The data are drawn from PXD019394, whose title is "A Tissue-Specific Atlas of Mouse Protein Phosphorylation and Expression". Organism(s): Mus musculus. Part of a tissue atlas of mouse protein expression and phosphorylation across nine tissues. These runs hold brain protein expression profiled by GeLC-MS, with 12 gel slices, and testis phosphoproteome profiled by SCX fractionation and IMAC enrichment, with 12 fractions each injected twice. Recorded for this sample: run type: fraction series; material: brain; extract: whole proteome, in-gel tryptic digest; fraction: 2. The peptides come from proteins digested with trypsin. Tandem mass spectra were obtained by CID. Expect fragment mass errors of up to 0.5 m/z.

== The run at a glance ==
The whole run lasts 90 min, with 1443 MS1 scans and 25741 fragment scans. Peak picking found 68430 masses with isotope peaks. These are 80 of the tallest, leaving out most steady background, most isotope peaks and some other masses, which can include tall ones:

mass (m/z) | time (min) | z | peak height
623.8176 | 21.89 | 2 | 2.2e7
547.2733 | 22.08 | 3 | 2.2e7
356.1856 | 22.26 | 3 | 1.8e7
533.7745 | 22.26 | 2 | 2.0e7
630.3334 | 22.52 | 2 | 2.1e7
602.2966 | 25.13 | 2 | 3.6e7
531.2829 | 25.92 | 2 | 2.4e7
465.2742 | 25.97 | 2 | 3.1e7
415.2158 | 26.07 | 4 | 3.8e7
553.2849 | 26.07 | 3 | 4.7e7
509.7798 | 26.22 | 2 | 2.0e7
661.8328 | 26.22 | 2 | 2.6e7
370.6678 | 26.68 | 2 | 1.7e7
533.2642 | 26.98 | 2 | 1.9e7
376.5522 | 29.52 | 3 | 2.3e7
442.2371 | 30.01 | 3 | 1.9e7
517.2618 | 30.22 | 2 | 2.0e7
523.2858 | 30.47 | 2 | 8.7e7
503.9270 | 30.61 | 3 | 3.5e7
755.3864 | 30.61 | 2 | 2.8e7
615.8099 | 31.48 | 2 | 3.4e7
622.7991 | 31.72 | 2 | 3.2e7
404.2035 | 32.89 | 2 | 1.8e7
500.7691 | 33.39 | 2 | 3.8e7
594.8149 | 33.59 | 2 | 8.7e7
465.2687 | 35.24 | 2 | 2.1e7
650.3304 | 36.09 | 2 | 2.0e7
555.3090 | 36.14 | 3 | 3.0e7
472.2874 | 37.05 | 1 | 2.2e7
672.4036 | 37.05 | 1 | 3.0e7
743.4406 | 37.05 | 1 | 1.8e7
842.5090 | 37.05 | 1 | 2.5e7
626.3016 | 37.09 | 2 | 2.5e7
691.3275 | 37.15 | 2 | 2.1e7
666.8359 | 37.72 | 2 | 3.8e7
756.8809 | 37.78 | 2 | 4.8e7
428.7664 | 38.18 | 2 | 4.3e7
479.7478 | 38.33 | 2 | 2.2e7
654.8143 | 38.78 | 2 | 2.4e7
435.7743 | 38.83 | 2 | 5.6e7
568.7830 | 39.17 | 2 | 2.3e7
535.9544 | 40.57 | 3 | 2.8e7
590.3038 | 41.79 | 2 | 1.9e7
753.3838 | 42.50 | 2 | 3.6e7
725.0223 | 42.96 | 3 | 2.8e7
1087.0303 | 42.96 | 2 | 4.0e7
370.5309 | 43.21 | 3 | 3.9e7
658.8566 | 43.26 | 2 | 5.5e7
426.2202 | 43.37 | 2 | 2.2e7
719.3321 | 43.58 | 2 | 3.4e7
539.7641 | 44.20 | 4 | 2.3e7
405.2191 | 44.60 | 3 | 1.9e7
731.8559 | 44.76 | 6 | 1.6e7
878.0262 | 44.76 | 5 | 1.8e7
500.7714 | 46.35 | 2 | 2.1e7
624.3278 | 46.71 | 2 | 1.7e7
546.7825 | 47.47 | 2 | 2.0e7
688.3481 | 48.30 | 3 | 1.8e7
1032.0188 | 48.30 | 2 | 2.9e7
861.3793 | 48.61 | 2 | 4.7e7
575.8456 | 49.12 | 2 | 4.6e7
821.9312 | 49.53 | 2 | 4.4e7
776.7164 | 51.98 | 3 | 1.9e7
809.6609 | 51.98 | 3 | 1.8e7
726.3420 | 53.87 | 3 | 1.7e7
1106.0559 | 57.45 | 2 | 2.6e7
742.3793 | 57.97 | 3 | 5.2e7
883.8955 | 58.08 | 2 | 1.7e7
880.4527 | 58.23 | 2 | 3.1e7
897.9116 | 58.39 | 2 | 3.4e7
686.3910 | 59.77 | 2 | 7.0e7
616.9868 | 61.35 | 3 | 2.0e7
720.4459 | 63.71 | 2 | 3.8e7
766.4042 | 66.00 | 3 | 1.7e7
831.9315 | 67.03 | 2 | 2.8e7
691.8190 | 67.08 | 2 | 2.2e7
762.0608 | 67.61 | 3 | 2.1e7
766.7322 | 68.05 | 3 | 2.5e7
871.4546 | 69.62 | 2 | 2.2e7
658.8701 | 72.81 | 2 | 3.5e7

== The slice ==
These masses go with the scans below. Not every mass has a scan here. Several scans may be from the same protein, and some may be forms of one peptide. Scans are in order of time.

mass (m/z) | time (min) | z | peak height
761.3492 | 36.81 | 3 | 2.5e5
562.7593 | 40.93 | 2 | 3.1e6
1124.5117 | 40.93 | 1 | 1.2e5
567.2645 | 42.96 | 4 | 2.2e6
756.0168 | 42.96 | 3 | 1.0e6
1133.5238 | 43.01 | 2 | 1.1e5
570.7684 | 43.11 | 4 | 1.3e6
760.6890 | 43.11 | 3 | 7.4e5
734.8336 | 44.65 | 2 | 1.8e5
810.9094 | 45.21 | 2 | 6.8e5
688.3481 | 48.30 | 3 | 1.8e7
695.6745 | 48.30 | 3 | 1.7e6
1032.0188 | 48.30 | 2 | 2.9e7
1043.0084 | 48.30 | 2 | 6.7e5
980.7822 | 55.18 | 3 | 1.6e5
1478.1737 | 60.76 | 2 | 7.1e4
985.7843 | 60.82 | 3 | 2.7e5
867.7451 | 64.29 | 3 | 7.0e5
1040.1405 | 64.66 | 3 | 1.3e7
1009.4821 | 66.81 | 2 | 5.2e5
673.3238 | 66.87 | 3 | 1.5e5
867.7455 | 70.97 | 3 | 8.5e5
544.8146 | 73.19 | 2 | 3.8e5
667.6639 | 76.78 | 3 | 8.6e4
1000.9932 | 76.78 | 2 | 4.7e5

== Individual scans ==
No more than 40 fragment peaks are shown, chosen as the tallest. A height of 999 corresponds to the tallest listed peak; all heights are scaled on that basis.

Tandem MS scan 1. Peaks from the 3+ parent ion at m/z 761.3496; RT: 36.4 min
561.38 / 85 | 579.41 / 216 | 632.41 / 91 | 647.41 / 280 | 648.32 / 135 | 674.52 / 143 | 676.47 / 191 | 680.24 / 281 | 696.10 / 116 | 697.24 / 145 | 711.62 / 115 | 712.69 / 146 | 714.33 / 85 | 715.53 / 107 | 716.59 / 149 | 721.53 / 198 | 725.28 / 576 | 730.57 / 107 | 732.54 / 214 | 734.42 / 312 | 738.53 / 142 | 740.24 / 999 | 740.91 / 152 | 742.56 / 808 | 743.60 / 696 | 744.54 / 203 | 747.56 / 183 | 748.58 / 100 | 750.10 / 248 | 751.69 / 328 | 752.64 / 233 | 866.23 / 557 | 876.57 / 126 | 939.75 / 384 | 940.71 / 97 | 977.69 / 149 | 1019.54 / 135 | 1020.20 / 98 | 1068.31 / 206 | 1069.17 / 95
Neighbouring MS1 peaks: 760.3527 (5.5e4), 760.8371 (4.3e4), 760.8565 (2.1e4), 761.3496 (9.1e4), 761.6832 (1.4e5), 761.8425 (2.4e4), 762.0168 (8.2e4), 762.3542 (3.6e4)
Sequence: M(ox)PC(cam)FPIESKEEEDKAEQAK
Match confidence: fairly confident
Fragment ions:
| m/z | ion |
|---|---|
| 866.23 | y15²⁺ |
| 939.75 | y16²⁺ |
| 680.24 | y17³⁺ |
| 1068.31 | y18²⁺ or b18²⁺ |
| 747.56 | b12²⁺ |
| 1019.54 | y17²⁺ |

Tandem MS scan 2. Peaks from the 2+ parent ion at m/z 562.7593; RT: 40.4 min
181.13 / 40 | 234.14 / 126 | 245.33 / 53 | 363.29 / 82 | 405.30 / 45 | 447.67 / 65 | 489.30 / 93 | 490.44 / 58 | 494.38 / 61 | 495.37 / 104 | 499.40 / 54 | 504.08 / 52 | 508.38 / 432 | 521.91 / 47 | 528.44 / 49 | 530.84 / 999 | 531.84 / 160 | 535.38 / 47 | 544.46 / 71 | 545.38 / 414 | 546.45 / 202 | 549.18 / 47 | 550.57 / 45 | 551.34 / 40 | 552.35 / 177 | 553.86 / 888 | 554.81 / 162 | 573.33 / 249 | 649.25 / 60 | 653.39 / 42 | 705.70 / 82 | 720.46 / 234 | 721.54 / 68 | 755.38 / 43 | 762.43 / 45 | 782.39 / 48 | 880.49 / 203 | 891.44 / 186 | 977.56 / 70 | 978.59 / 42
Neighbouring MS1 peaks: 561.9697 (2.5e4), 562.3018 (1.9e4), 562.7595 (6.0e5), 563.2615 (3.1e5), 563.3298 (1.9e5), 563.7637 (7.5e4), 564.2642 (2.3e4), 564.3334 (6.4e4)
Sequence: M(ox)PC(cam)FPIESK
Match confidence: confident
Fragment ions:
| m/z | ion |
|---|---|
| 553.86 | precursor-H2O²⁺ |
| 573.33 | y5 |
| 720.46 | y6 |
| 880.49 | y7 |
| 891.44 | b7 |
| 552.35 | b4 |
| 234.14 | y2 |
| 489.30 | y8²⁺ |
| 363.29 | y3 |
| 977.56 | y8 |
| 721.54 | y6 13C |
| 649.25 | b5 |
| 762.43 | b6 |
| 405.30 | b3 |

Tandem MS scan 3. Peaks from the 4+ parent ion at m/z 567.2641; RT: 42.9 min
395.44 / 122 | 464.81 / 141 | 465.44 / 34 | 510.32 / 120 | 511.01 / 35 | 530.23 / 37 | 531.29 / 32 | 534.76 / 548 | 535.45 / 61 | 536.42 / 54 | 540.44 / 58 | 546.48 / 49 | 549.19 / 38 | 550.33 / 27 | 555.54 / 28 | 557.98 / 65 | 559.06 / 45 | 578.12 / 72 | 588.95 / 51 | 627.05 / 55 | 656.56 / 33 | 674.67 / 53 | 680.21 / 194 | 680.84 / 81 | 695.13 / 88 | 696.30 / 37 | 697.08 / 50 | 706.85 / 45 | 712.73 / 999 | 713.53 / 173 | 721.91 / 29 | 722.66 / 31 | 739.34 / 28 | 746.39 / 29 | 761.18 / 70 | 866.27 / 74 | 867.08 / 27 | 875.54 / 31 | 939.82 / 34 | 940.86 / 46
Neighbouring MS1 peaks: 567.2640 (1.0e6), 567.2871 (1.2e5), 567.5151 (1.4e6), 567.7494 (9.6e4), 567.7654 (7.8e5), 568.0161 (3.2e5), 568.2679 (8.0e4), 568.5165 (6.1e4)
Relative to scan 1, the neutral mass is about 16.00 Da lighter. Recurring here: scan 1's y15²⁺, y16²⁺ and y17³⁺.
Sequence: MPC(cam)FPIESKEEEDKAEQAK
Match confidence: confident
Fragment ions:
| m/z | ion |
|---|---|
| 712.73 | y18³⁺ |
| 680.21 | y17³⁺ |
| 464.81 | y12³⁺ |
| 395.44 | y7²⁺ |
| 866.27 | y15²⁺ |
| 761.18 | y13²⁺ |
| 588.95 | y10²⁺ |
| 546.48 | y5 |
| 939.82 | y16²⁺ |
| 656.56 | y6-H2O |
| 875.54 | b7 |
| 746.39 | b6 |

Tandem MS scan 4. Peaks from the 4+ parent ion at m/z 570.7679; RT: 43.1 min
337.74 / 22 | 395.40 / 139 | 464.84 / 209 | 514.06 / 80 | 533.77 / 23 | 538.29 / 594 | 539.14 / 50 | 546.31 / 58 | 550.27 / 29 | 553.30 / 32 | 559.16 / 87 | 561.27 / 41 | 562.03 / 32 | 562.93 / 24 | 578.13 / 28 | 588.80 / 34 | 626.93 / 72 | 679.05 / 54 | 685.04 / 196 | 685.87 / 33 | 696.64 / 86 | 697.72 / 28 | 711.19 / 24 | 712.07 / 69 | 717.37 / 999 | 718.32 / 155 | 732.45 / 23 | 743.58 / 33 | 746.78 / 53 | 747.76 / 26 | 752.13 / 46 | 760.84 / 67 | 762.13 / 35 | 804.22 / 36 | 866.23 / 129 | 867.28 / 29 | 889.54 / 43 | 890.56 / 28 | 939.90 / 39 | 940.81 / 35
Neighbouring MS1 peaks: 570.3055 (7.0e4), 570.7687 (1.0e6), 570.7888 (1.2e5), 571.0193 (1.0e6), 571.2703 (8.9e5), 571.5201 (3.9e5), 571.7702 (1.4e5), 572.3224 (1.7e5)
Relative to scan 3, this peptide measures about 14.02 Da heavier. The peaks in common include scan 3's y5, y7²⁺, y12³⁺ and y15²⁺. Moved by the same mass, divided by the ion's charge: that scan's b7 to 889.54, y17³⁺ to 685.04, y18³⁺ to 717.37.
Sequence: MPC(pam)FPIESKEEEDKAEQAK
Match confidence: fairly confident
Fragment ions:
| m/z | ion |
|---|---|
| 717.37 | y18³⁺ |
| 464.84 | y12³⁺ |
| 685.04 | y17³⁺ |
| 395.40 | y7²⁺ |
| 866.23 | y15²⁺ |
| 696.64 | y12²⁺ |
| 546.31 | y5 |
| 889.54 | b7 |
| 550.27 | b4 |
| 890.56 | b7 13C |

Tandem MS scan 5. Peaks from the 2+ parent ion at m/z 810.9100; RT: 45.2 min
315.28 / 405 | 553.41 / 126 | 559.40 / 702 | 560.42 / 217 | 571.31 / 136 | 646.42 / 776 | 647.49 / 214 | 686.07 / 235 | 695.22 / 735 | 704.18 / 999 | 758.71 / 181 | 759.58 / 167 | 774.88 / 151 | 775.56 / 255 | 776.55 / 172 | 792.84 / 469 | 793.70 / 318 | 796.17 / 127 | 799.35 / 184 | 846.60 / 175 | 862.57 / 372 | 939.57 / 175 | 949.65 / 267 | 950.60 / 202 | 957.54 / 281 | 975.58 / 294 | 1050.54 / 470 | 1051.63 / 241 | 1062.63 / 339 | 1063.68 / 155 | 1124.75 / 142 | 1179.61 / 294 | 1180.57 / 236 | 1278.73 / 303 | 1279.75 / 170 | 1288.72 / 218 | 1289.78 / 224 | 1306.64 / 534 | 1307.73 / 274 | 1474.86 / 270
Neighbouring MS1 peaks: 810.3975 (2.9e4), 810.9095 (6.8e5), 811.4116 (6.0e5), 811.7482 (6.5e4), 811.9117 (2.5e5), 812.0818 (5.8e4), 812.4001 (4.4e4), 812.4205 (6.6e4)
Sequence: TIQVETSSESPFPAK
Match confidence: confident
Fragment ions:
| m/z | ion |
|---|---|
| 704.18 | y13²⁺ |
| 646.42 | y6 |
| 559.40 | y5 |
| 1306.64 | b12 |
| 1050.54 | y10 |
| 315.28 | y3 or a3 |
| 862.57 | y8 |
| 1062.63 | b10 |
| 1278.73 | y12 |
| 975.58 | b9 |
| 1179.61 | y11 |
| 957.54 | b9-H2O |
| 1307.73 | b12 13C |
| 1474.86 | b14 |
| 949.65 | y9 |
| 775.56 | y7 |
| 1051.63 | y10 13C |
| 1180.57 | y11 13C |
| 1289.78 | b12-NH3 |
| 1288.72 | b12-H2O |
| 560.42 | y5 13C |
| 647.49 | y6 13C |
| 950.60 | y9 13C |
| 846.60 | b8 |
| 1279.75 | y12 13C |
| 1063.68 | b10 13C |
| 571.31 | b5 |
| 553.41 | b5-H2O |

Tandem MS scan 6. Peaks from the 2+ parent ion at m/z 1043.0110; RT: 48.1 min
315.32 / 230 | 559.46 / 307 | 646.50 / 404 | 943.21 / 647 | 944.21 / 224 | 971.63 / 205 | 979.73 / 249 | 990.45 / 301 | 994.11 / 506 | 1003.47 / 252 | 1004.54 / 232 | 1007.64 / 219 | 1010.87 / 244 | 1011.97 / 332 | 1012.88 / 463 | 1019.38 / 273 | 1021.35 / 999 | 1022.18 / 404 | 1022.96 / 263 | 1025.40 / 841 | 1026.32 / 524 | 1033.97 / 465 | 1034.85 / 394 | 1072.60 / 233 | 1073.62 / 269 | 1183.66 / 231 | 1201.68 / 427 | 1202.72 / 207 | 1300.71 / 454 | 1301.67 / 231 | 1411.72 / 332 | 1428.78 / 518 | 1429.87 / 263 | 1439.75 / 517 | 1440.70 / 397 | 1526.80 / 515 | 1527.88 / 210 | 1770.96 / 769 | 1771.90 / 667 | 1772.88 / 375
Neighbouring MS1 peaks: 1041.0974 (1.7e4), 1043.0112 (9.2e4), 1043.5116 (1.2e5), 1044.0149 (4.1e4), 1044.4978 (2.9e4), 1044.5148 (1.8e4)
Compared with scan 5, the neutral mass is about 464.20 Da heavier. Recurring here: scan 5's y5 and y6. Shifted by that mass: that scan's b9 to 1439.75 (b14 here), b10 to 1526.80 (b15 here).
Sequence: VTGGQTIQVETSSESPFPAK + a sodium ion in place of a proton (+21.982 Da) (site open)
Match confidence: fairly confident
Fragment ions:
| m/z | ion |
|---|---|
| 1770.96 | y16 |
| 1771.90 | y16 13C |
| 943.21 | y18²⁺ |
| 1428.78 | y13 |
| 1439.75 | b14 |
| 1526.80 | b15 |
| 1033.97 | precursor-H2O²⁺ |
| 1300.71 | y12 |
| 1201.68 | y11 |
| 646.50 | y6 |
| 1440.70 | b14 13C |
| 559.46 | y5 |
| 1429.87 | y13 13C |
| 1072.60 | y10 |
| 1183.66 | b12-H2O or y11-H2O |
| 1301.67 | y12 13C |
| 315.32 | y3 or b4 |
| 1527.88 | b15 13C |
| 1202.72 | y11 13C |
| 971.63 | y9 |

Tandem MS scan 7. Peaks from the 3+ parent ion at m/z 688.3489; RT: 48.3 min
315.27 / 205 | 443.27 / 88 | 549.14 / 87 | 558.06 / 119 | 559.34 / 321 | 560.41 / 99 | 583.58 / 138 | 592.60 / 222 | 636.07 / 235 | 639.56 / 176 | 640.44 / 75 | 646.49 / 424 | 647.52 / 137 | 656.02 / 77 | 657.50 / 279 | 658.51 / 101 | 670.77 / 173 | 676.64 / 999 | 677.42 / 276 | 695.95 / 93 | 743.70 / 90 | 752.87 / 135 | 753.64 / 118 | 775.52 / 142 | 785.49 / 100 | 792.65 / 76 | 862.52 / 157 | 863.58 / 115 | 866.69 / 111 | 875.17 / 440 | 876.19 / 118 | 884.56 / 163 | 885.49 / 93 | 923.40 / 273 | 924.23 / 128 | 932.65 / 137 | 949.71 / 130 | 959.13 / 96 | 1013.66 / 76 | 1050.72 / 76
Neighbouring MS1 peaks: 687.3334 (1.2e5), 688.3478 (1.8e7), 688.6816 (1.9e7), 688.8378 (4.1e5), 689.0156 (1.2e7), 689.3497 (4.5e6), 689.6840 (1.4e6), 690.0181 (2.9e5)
Against scan 6, this peptide measures about 21.98 Da lighter. Shared peaks include that scan's y5 and y6. Moved by the same mass: that scan's y9 to 949.71, y10 to 1050.72.
Sequence: VTGGQTIQVETSSESPFPAK
Match confidence: confident
Fragment ions:
| m/z | ion |
|---|---|
| 875.17 | y16²⁺ or b17²⁺ |
| 646.49 | y6 |
| 559.34 | y5 |
| 657.50 | b7 |
| 636.07 | b13-H2O²⁺ |
| 592.60 | b12-H2O²⁺ |
| 315.27 | y3 or b4 |
| 884.56 | b9 |
| 862.52 | y8 |
| 775.52 | y7 |
| 647.52 | y6 13C |
| 752.87 | b15²⁺ |
| 949.71 | y9 |
| 558.06 | b11²⁺ |
| 658.51 | b7 13C |
| 785.49 | b8 |
| 560.41 | y5 13C |
| 959.13 | b19²⁺ |
| 885.49 | b9 13C |
| 443.27 | b5 |
| 1013.66 | b10 |
| 1050.72 | y10 |
| 792.65 | b16-H2O²⁺ |

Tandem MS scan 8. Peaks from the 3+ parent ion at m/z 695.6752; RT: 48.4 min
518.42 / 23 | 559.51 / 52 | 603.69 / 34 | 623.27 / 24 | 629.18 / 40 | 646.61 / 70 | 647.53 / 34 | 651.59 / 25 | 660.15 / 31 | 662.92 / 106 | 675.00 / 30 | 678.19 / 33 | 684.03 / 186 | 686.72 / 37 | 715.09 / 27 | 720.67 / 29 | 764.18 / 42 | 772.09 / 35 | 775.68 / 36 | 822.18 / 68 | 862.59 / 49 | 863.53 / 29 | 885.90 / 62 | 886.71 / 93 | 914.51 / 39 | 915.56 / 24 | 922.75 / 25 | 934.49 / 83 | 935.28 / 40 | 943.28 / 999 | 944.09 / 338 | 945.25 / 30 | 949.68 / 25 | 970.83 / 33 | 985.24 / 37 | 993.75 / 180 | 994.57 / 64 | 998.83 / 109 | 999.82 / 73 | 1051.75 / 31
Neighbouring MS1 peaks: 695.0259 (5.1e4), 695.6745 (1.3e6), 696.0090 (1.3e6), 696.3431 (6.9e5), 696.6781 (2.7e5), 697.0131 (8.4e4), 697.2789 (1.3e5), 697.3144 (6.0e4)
Same neutral mass as scan 6, at another charge and at about the same time. A modification may sit on another residue here, which would move the fragments between the two sites. Recurring here: scan 6's y5, y6 and y18²⁺.
Sequence: VTGGQTIQVETSSESPFPAK, carrying a sodium ion in place of a proton (+21.982 Da) at an undetermined site
Match confidence: fairly confident
Fragment ions:
| m/z | ion |
|---|---|
| 943.28 | y18²⁺ |
| 993.75 | y19²⁺ |
| 646.61 | y6 |
| 822.18 | y15²⁺ |
| 559.51 | y5 |
| 862.59 | y8 |
| 775.68 | y7 |
| 647.53 | y6 13C |
| 863.53 | y8 13C |
| 715.09 | y13²⁺ |
| 949.68 | y9 |

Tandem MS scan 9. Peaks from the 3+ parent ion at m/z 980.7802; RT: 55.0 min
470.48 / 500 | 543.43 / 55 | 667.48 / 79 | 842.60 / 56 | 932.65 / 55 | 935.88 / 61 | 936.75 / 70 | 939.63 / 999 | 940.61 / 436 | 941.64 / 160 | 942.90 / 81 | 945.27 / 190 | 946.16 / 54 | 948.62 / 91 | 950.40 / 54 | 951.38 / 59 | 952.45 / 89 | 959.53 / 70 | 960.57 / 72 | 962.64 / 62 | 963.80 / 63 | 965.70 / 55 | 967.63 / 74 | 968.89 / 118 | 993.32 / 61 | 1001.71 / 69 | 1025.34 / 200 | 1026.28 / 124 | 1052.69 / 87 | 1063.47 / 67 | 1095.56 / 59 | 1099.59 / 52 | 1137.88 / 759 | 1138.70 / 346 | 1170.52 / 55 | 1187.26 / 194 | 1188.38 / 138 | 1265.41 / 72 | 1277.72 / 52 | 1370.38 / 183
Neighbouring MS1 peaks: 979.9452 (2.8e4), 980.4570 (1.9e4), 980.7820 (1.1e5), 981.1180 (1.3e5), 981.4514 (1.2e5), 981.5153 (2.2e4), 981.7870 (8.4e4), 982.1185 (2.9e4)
Sequence: ASDILTNTSGSM(ox)DEGDDYLPPTTPAVEK
Match confidence: fairly confident
Fragment ions:
| m/z | ion |
|---|---|
| 939.63 | y9 |
| 470.48 | y9²⁺ |
| 940.61 | y9 13C |
| 945.27 | b18²⁺ |
| 1052.69 | y10 |
| 960.57 | b10 |
| 1001.71 | b19²⁺ |
| 842.60 | y8 |
| 1170.52 | y22²⁺ |
| 543.43 | y5 |
| 1277.72 | y24²⁺ |

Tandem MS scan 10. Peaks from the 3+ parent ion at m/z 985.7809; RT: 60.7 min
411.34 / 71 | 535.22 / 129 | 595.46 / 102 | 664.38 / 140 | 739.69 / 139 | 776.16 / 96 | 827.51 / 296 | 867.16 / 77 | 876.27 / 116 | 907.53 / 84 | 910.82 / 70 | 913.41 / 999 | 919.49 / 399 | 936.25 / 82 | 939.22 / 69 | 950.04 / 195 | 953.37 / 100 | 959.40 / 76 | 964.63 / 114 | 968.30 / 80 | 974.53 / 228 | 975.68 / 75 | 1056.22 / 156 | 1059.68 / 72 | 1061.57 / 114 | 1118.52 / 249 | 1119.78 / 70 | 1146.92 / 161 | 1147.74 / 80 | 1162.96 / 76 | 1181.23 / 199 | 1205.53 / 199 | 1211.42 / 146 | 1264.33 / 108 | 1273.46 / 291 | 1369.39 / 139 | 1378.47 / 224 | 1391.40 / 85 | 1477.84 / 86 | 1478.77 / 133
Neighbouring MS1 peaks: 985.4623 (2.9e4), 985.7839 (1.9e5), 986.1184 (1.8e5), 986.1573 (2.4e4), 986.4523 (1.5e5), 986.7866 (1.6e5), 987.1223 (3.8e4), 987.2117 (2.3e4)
Sequence: TVPLPSPVQDSENLSGESGSFYEGTDDK
Match confidence: fairly confident
Fragment ions:
| m/z | ion |
|---|---|
| 919.49 | b18²⁺ or b9 |
| 827.51 | y7 |
| 1273.46 | y24²⁺ |
| 1118.52 | y10 |
| 974.53 | y8 |
| 1378.47 | y26²⁺ |
| 1205.53 | y11 |
| 1181.23 | y22²⁺ |
| 1146.92 | b22²⁺ |
| 1056.22 | b21-H2O²⁺ |
| 1211.42 | b23²⁺ |
| 664.38 | y6 |
| 739.69 | b14²⁺ |
| 1369.39 | y26-H2O²⁺ |
| 1478.77 | y14 |
| 535.22 | y5 |
| 876.27 | b17²⁺ |
| 1061.57 | y9 |
| 1264.33 | y24-H2O²⁺ |
| 595.46 | b6 |
| 1477.84 | b14 |
| 867.16 | b17-H2O²⁺ |
| 975.68 | y8 13C |
| 411.34 | b4 |
| 910.82 | b18-H2O²⁺ |
| 939.22 | b19-H2O²⁺ |

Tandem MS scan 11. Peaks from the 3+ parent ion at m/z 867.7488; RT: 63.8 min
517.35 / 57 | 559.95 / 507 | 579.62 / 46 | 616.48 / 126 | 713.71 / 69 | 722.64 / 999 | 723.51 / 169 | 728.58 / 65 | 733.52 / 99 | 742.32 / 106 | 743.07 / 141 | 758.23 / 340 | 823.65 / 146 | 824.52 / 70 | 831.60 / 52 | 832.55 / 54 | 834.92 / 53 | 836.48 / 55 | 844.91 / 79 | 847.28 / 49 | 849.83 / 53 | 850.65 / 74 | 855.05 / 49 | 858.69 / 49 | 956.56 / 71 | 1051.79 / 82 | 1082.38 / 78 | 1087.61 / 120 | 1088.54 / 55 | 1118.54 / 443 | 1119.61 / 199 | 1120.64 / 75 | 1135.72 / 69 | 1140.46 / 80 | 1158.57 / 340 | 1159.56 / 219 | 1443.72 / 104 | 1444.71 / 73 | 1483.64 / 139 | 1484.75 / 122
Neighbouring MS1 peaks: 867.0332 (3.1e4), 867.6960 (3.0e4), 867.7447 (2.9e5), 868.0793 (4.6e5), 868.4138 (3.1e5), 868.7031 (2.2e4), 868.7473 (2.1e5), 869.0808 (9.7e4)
Sequence: EYYKN(deam)GTVMAPDLPEM(ox)LDLAGTR
Match confidence: leaning
Fragment ions:
| m/z | ion |
|---|---|
| 722.64 | y13²⁺ |
| 559.95 | y10²⁺ |
| 1118.54 | y10 |
| 1158.57 | b10 |
| 758.23 | y14²⁺ |
| 1159.56 | b10 13C |
| 1119.61 | y10 13C |
| 823.65 | y15²⁺ |
| 1483.64 | b13 |
| 616.48 | y11²⁺ |
| 1484.75 | b13 13C |
| 1087.61 | b9 |
| 742.32 | b13²⁺ |
| 1443.72 | y13 |
| 733.52 | b13-H2O²⁺ |
| 1140.46 | b10-H2O |
| 1444.71 | y13 13C |
| 956.56 | b8 |
| 517.35 | y5 |
| 1088.54 | b9 13C |

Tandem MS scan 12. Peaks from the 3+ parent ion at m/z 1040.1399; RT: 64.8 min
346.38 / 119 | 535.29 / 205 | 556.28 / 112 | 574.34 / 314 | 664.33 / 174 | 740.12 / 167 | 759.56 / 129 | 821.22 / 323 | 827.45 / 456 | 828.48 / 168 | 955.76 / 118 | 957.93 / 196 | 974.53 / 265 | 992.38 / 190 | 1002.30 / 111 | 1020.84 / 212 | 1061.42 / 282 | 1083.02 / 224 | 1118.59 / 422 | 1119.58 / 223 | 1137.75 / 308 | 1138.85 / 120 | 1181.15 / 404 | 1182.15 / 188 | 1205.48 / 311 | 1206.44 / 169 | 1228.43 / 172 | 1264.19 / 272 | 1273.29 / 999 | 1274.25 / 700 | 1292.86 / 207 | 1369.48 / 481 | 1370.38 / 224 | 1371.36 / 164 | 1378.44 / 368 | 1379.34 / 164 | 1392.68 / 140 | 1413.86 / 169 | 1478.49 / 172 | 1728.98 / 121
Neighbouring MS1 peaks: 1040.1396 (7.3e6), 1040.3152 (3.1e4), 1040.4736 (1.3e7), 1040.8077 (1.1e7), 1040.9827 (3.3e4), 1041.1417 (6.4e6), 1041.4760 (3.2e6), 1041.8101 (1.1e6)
Compared with scan 10, the neutral mass is about 163.08 Da heavier. Recurring here: that scan's y7, y8, y9, y10, y11, y22²⁺, y24²⁺ and y26²⁺. Shifted by that mass, divided by the ion's charge: scan 10's b4 to 574.34 (b5 here), b14²⁺ to 821.22 (b15²⁺ here), b17²⁺ to 957.93 (b18²⁺ here), b22²⁺ to 1228.43 (b23²⁺ here), b23²⁺ to 1292.86 (b24²⁺ here).
Sequence: YTVPLPSPVQDSENLSGESGSFYEGTDDK
Match confidence: fairly confident
Fragment ions:
| m/z | ion |
|---|---|
| 1273.29 | y24²⁺ |
| 827.45 | y7 |
| 1118.59 | y10 |
| 1181.15 | y22²⁺ |
| 1378.44 | y26²⁺ |
| 821.22 | b15²⁺ |
| 574.34 | b5 |
| 1205.48 | y11 |
| 1137.75 | b22-H2O²⁺ |
| 1061.42 | y9 |
| 1264.19 | y24-H2O²⁺ |
| 974.53 | y8 |
| 1083.02 | y20²⁺ |
| 1119.58 | y10 13C |
| 1020.84 | b20-H2O²⁺ |
| 1292.86 | b24²⁺ |
| 535.29 | y5 |
| 957.93 | b18²⁺ |
| 664.33 | y6 |
| 1478.49 | y28²⁺ or y14 |
| 1228.43 | b23²⁺ |
| 1206.44 | y11 13C |
| 1413.86 | b13 |
| 828.48 | y7 13C |
| 740.12 | y14²⁺ |
| 556.28 | b5-H2O |

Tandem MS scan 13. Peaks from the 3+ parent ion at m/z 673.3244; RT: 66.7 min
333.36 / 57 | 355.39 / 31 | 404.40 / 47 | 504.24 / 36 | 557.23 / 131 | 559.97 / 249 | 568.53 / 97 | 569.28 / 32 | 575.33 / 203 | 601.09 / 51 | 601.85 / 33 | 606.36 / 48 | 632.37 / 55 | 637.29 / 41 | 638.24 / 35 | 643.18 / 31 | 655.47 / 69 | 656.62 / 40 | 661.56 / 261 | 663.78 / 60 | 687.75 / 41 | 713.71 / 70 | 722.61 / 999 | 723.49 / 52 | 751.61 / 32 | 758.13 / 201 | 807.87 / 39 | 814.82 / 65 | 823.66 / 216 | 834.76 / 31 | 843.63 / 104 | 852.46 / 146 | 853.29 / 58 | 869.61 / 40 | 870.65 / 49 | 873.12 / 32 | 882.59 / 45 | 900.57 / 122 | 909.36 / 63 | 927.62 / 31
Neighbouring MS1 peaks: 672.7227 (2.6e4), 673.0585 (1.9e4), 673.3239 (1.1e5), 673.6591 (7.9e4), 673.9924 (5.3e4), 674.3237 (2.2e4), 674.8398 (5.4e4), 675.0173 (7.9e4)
Sequence: N(deam)GTVMAPDLPEM(ox)LDLAGTR
Match confidence: fairly confident
Fragment ions:
| m/z | ion |
|---|---|
| 722.61 | y13²⁺ |
| 559.97 | y10²⁺ |
| 823.66 | y15²⁺ |
| 575.33 | b6 |
| 758.13 | y14²⁺ |
| 900.57 | b9 |
| 843.63 | b16²⁺ |
| 655.47 | b7-NH3 |
| 333.36 | y3 |
| 632.37 | y6 |
| 404.40 | y4 |
| 751.61 | b14²⁺ |
| 873.12 | y16²⁺ |

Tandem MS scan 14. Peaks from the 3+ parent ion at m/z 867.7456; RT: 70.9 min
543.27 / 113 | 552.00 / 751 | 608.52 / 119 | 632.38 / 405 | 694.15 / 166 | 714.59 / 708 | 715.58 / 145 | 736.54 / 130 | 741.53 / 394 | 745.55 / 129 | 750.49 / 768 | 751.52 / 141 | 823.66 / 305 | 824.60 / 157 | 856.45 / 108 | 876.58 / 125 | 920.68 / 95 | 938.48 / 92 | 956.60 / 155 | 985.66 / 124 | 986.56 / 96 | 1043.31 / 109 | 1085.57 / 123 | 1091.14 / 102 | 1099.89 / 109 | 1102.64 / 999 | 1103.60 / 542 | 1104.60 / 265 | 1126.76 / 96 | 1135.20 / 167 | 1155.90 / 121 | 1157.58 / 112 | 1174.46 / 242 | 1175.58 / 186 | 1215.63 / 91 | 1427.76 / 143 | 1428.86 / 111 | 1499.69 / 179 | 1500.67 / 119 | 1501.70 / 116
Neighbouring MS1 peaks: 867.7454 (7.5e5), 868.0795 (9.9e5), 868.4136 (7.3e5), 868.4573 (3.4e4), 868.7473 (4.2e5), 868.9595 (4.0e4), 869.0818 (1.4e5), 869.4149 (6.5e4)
Against scan 13, this peptide measures about 583.26 Da heavier. The peaks in common include scan 13's y6 and y15²⁺. Moved by the same mass, divided by the ion's charge: that scan's b14²⁺ to 1043.31 (b18²⁺ here), b16²⁺ to 1135.20 (b20²⁺ here).
Sequence: EYYKN(deam)GTVM(ox)APDLPEMLDLAGTR
Match confidence: leaning
Fragment ions:
| m/z | ion |
|---|---|
| 1102.64 | y10 |
| 552.00 | y10²⁺ |
| 714.59 | y13²⁺ |
| 632.38 | y6 |
| 823.66 | y15²⁺ |
| 1174.46 | b10 |
| 1175.58 | b10 13C |
| 1499.69 | b13 |
| 1135.20 | b20²⁺ |
| 694.15 | b12²⁺ |
| 956.60 | b8 |
| 1427.76 | y13 |
| 745.55 | y7 |
| 876.58 | y8 |
| 985.66 | b17²⁺ |
| 1085.57 | b9-H2O or y10-NH3 |
| 608.52 | y11²⁺ |
| 1500.67 | b13 13C |
| 1157.58 | b10-NH3 |
| 1428.86 | y13 13C |
| 1099.89 | b19²⁺ |
| 1043.31 | b18²⁺ |
| 938.48 | b8-H2O |
| 1215.63 | y11 |

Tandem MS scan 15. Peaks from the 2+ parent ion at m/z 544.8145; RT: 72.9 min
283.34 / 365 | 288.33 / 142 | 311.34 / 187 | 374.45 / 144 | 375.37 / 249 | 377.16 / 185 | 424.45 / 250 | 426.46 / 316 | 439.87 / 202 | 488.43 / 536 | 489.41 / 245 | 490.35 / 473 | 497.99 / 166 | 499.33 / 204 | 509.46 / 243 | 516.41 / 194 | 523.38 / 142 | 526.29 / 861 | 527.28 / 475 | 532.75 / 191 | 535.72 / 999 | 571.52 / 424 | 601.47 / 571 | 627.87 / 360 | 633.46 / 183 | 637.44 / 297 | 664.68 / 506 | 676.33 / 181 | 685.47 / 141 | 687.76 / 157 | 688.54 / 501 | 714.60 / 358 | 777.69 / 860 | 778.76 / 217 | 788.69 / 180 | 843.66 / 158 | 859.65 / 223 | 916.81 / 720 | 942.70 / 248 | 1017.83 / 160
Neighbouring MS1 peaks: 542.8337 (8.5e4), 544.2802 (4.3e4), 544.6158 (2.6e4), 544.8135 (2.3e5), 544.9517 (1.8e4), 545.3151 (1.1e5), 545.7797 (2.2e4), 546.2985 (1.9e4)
Sequence: ATDLSLIEVK
Match confidence: confident
Fragment ions:
| m/z | ion |
|---|---|
| 535.72 | precursor-H2O²⁺ |
| 916.81 | y8 |
| 601.47 | y5 or b6 |
| 488.43 | y4 |
| 688.54 | y6 |
| 714.60 | b7 |
| 375.37 | y3 |
| 942.70 | b9 |
| 509.46 | y9²⁺ |
| 1017.83 | y9 |
| 843.66 | b8 |
| 288.33 | b3 |

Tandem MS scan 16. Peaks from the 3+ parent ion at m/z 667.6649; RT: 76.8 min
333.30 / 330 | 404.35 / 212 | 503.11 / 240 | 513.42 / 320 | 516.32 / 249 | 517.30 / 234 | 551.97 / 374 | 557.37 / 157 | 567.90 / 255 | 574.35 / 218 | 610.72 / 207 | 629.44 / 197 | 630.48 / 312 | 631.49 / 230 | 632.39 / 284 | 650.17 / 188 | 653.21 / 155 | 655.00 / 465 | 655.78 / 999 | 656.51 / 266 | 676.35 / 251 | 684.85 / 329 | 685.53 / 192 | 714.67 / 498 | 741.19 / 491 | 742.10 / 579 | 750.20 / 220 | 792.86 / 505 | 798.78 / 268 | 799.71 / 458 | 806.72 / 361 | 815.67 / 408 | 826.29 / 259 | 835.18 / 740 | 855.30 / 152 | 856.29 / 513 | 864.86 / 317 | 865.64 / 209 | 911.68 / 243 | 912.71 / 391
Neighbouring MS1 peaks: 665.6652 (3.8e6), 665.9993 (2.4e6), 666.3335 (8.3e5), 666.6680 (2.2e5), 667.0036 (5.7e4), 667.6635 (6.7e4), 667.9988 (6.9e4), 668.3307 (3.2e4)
Relative to scan 13, this peptide measures about 16.98 Da lighter. Recurring here: scan 13's y3, y4 and y6. Shifted by that mass, divided by the ion's charge: scan 13's b16²⁺ to 835.18, y10²⁺ to 551.97, y15²⁺ to 815.67, y16²⁺ to 864.86.
Sequence: NGTVMAPDLPEMLDLAGTR
Match confidence: confident
Fragment ions:
| m/z | ion |
|---|---|
| 835.18 | b16²⁺ |
| 714.67 | y13²⁺ |
| 799.71 | b15²⁺ |
| 815.67 | y15²⁺ |
| 551.97 | y10²⁺ |
| 333.30 | y3 |
| 864.86 | y16²⁺ |
| 632.39 | y6 |
| 676.35 | b13-H2O²⁺ |
| 503.11 | b5 or y9²⁺ |
| 750.20 | y14²⁺ |
| 574.35 | b6 |
| 404.35 | y4 |
| 685.53 | b13²⁺ |

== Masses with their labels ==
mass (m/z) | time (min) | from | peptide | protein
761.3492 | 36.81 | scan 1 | M(ox)PC(cam)FPIESKEEEDKAEQAK | Map2
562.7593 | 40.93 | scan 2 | M(ox)PC(cam)FPIESK | Map2
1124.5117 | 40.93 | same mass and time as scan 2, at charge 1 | M(ox)PC(cam)FPIESK | Map2
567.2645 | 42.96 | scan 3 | MPC(cam)FPIESKEEEDKAEQAK | Map2
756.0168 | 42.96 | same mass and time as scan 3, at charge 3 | MPC(cam)FPIESKEEEDKAEQAK | Map2
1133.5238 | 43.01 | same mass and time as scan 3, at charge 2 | MPC(cam)FPIESKEEEDKAEQAK | Map2
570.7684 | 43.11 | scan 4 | MPC(pam)FPIESKEEEDKAEQAK | Map2
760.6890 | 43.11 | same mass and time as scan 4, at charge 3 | MPC(pam)FPIESKEEEDKAEQAK | Map2
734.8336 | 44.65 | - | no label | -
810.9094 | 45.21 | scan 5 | TIQVETSSESPFPAK | Map2
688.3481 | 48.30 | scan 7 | VTGGQTIQVETSSESPFPAK | Map2
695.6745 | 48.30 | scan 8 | VTGGQTIQVETSSESPFPAK plus a sodium ion in place of a proton (+21.982 Da), site not determined | Map2
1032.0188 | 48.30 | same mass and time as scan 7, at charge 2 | VTGGQTIQVETSSESPFPAK | Map2
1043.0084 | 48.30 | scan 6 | VTGGQTIQVETSSESPFPAK + a sodium ion in place of a proton (+21.982 Da) (site open) | Map2
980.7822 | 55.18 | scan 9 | ASDILTNTSGSM(ox)DEGDDYLPPTTPAVEK | Map2
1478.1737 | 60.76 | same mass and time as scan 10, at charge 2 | TVPLPSPVQDSENLSGESGSFYEGTDDK | Map2
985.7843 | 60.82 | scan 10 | TVPLPSPVQDSENLSGESGSFYEGTDDK | Map2
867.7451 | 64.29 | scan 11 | EYYKN(deam)GTVMAPDLPEM(ox)LDLAGTR (uncertain) | Map2, if the peptide is right
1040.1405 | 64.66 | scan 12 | YTVPLPSPVQDSENLSGESGSFYEGTDDK | Map2
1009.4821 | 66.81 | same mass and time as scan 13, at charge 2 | N(deam)GTVMAPDLPEM(ox)LDLAGTR | Map2
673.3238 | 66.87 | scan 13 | N(deam)GTVMAPDLPEM(ox)LDLAGTR | Map2
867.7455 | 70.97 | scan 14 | EYYKN(deam)GTVM(ox)APDLPEMLDLAGTR (uncertain) | Map2, if the peptide is right
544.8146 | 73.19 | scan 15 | ATDLSLIEVK | Map2
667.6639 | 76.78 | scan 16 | NGTVMAPDLPEMLDLAGTR | Map2
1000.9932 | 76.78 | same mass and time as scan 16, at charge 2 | NGTVMAPDLPEMLDLAGTR | Map2

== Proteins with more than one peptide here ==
- Scans 1, 2, 3, 4, 5, 6, 7, 8, 9, 10, 12, 13, 15 and 16: 9 peptides of Microtubule-associated protein 2 (Map2, P20357). These scans cover residues 729-795, 800-818, 877-905 and 911-920 of its 1828 residues. Scans 11 and 14 may belong here too.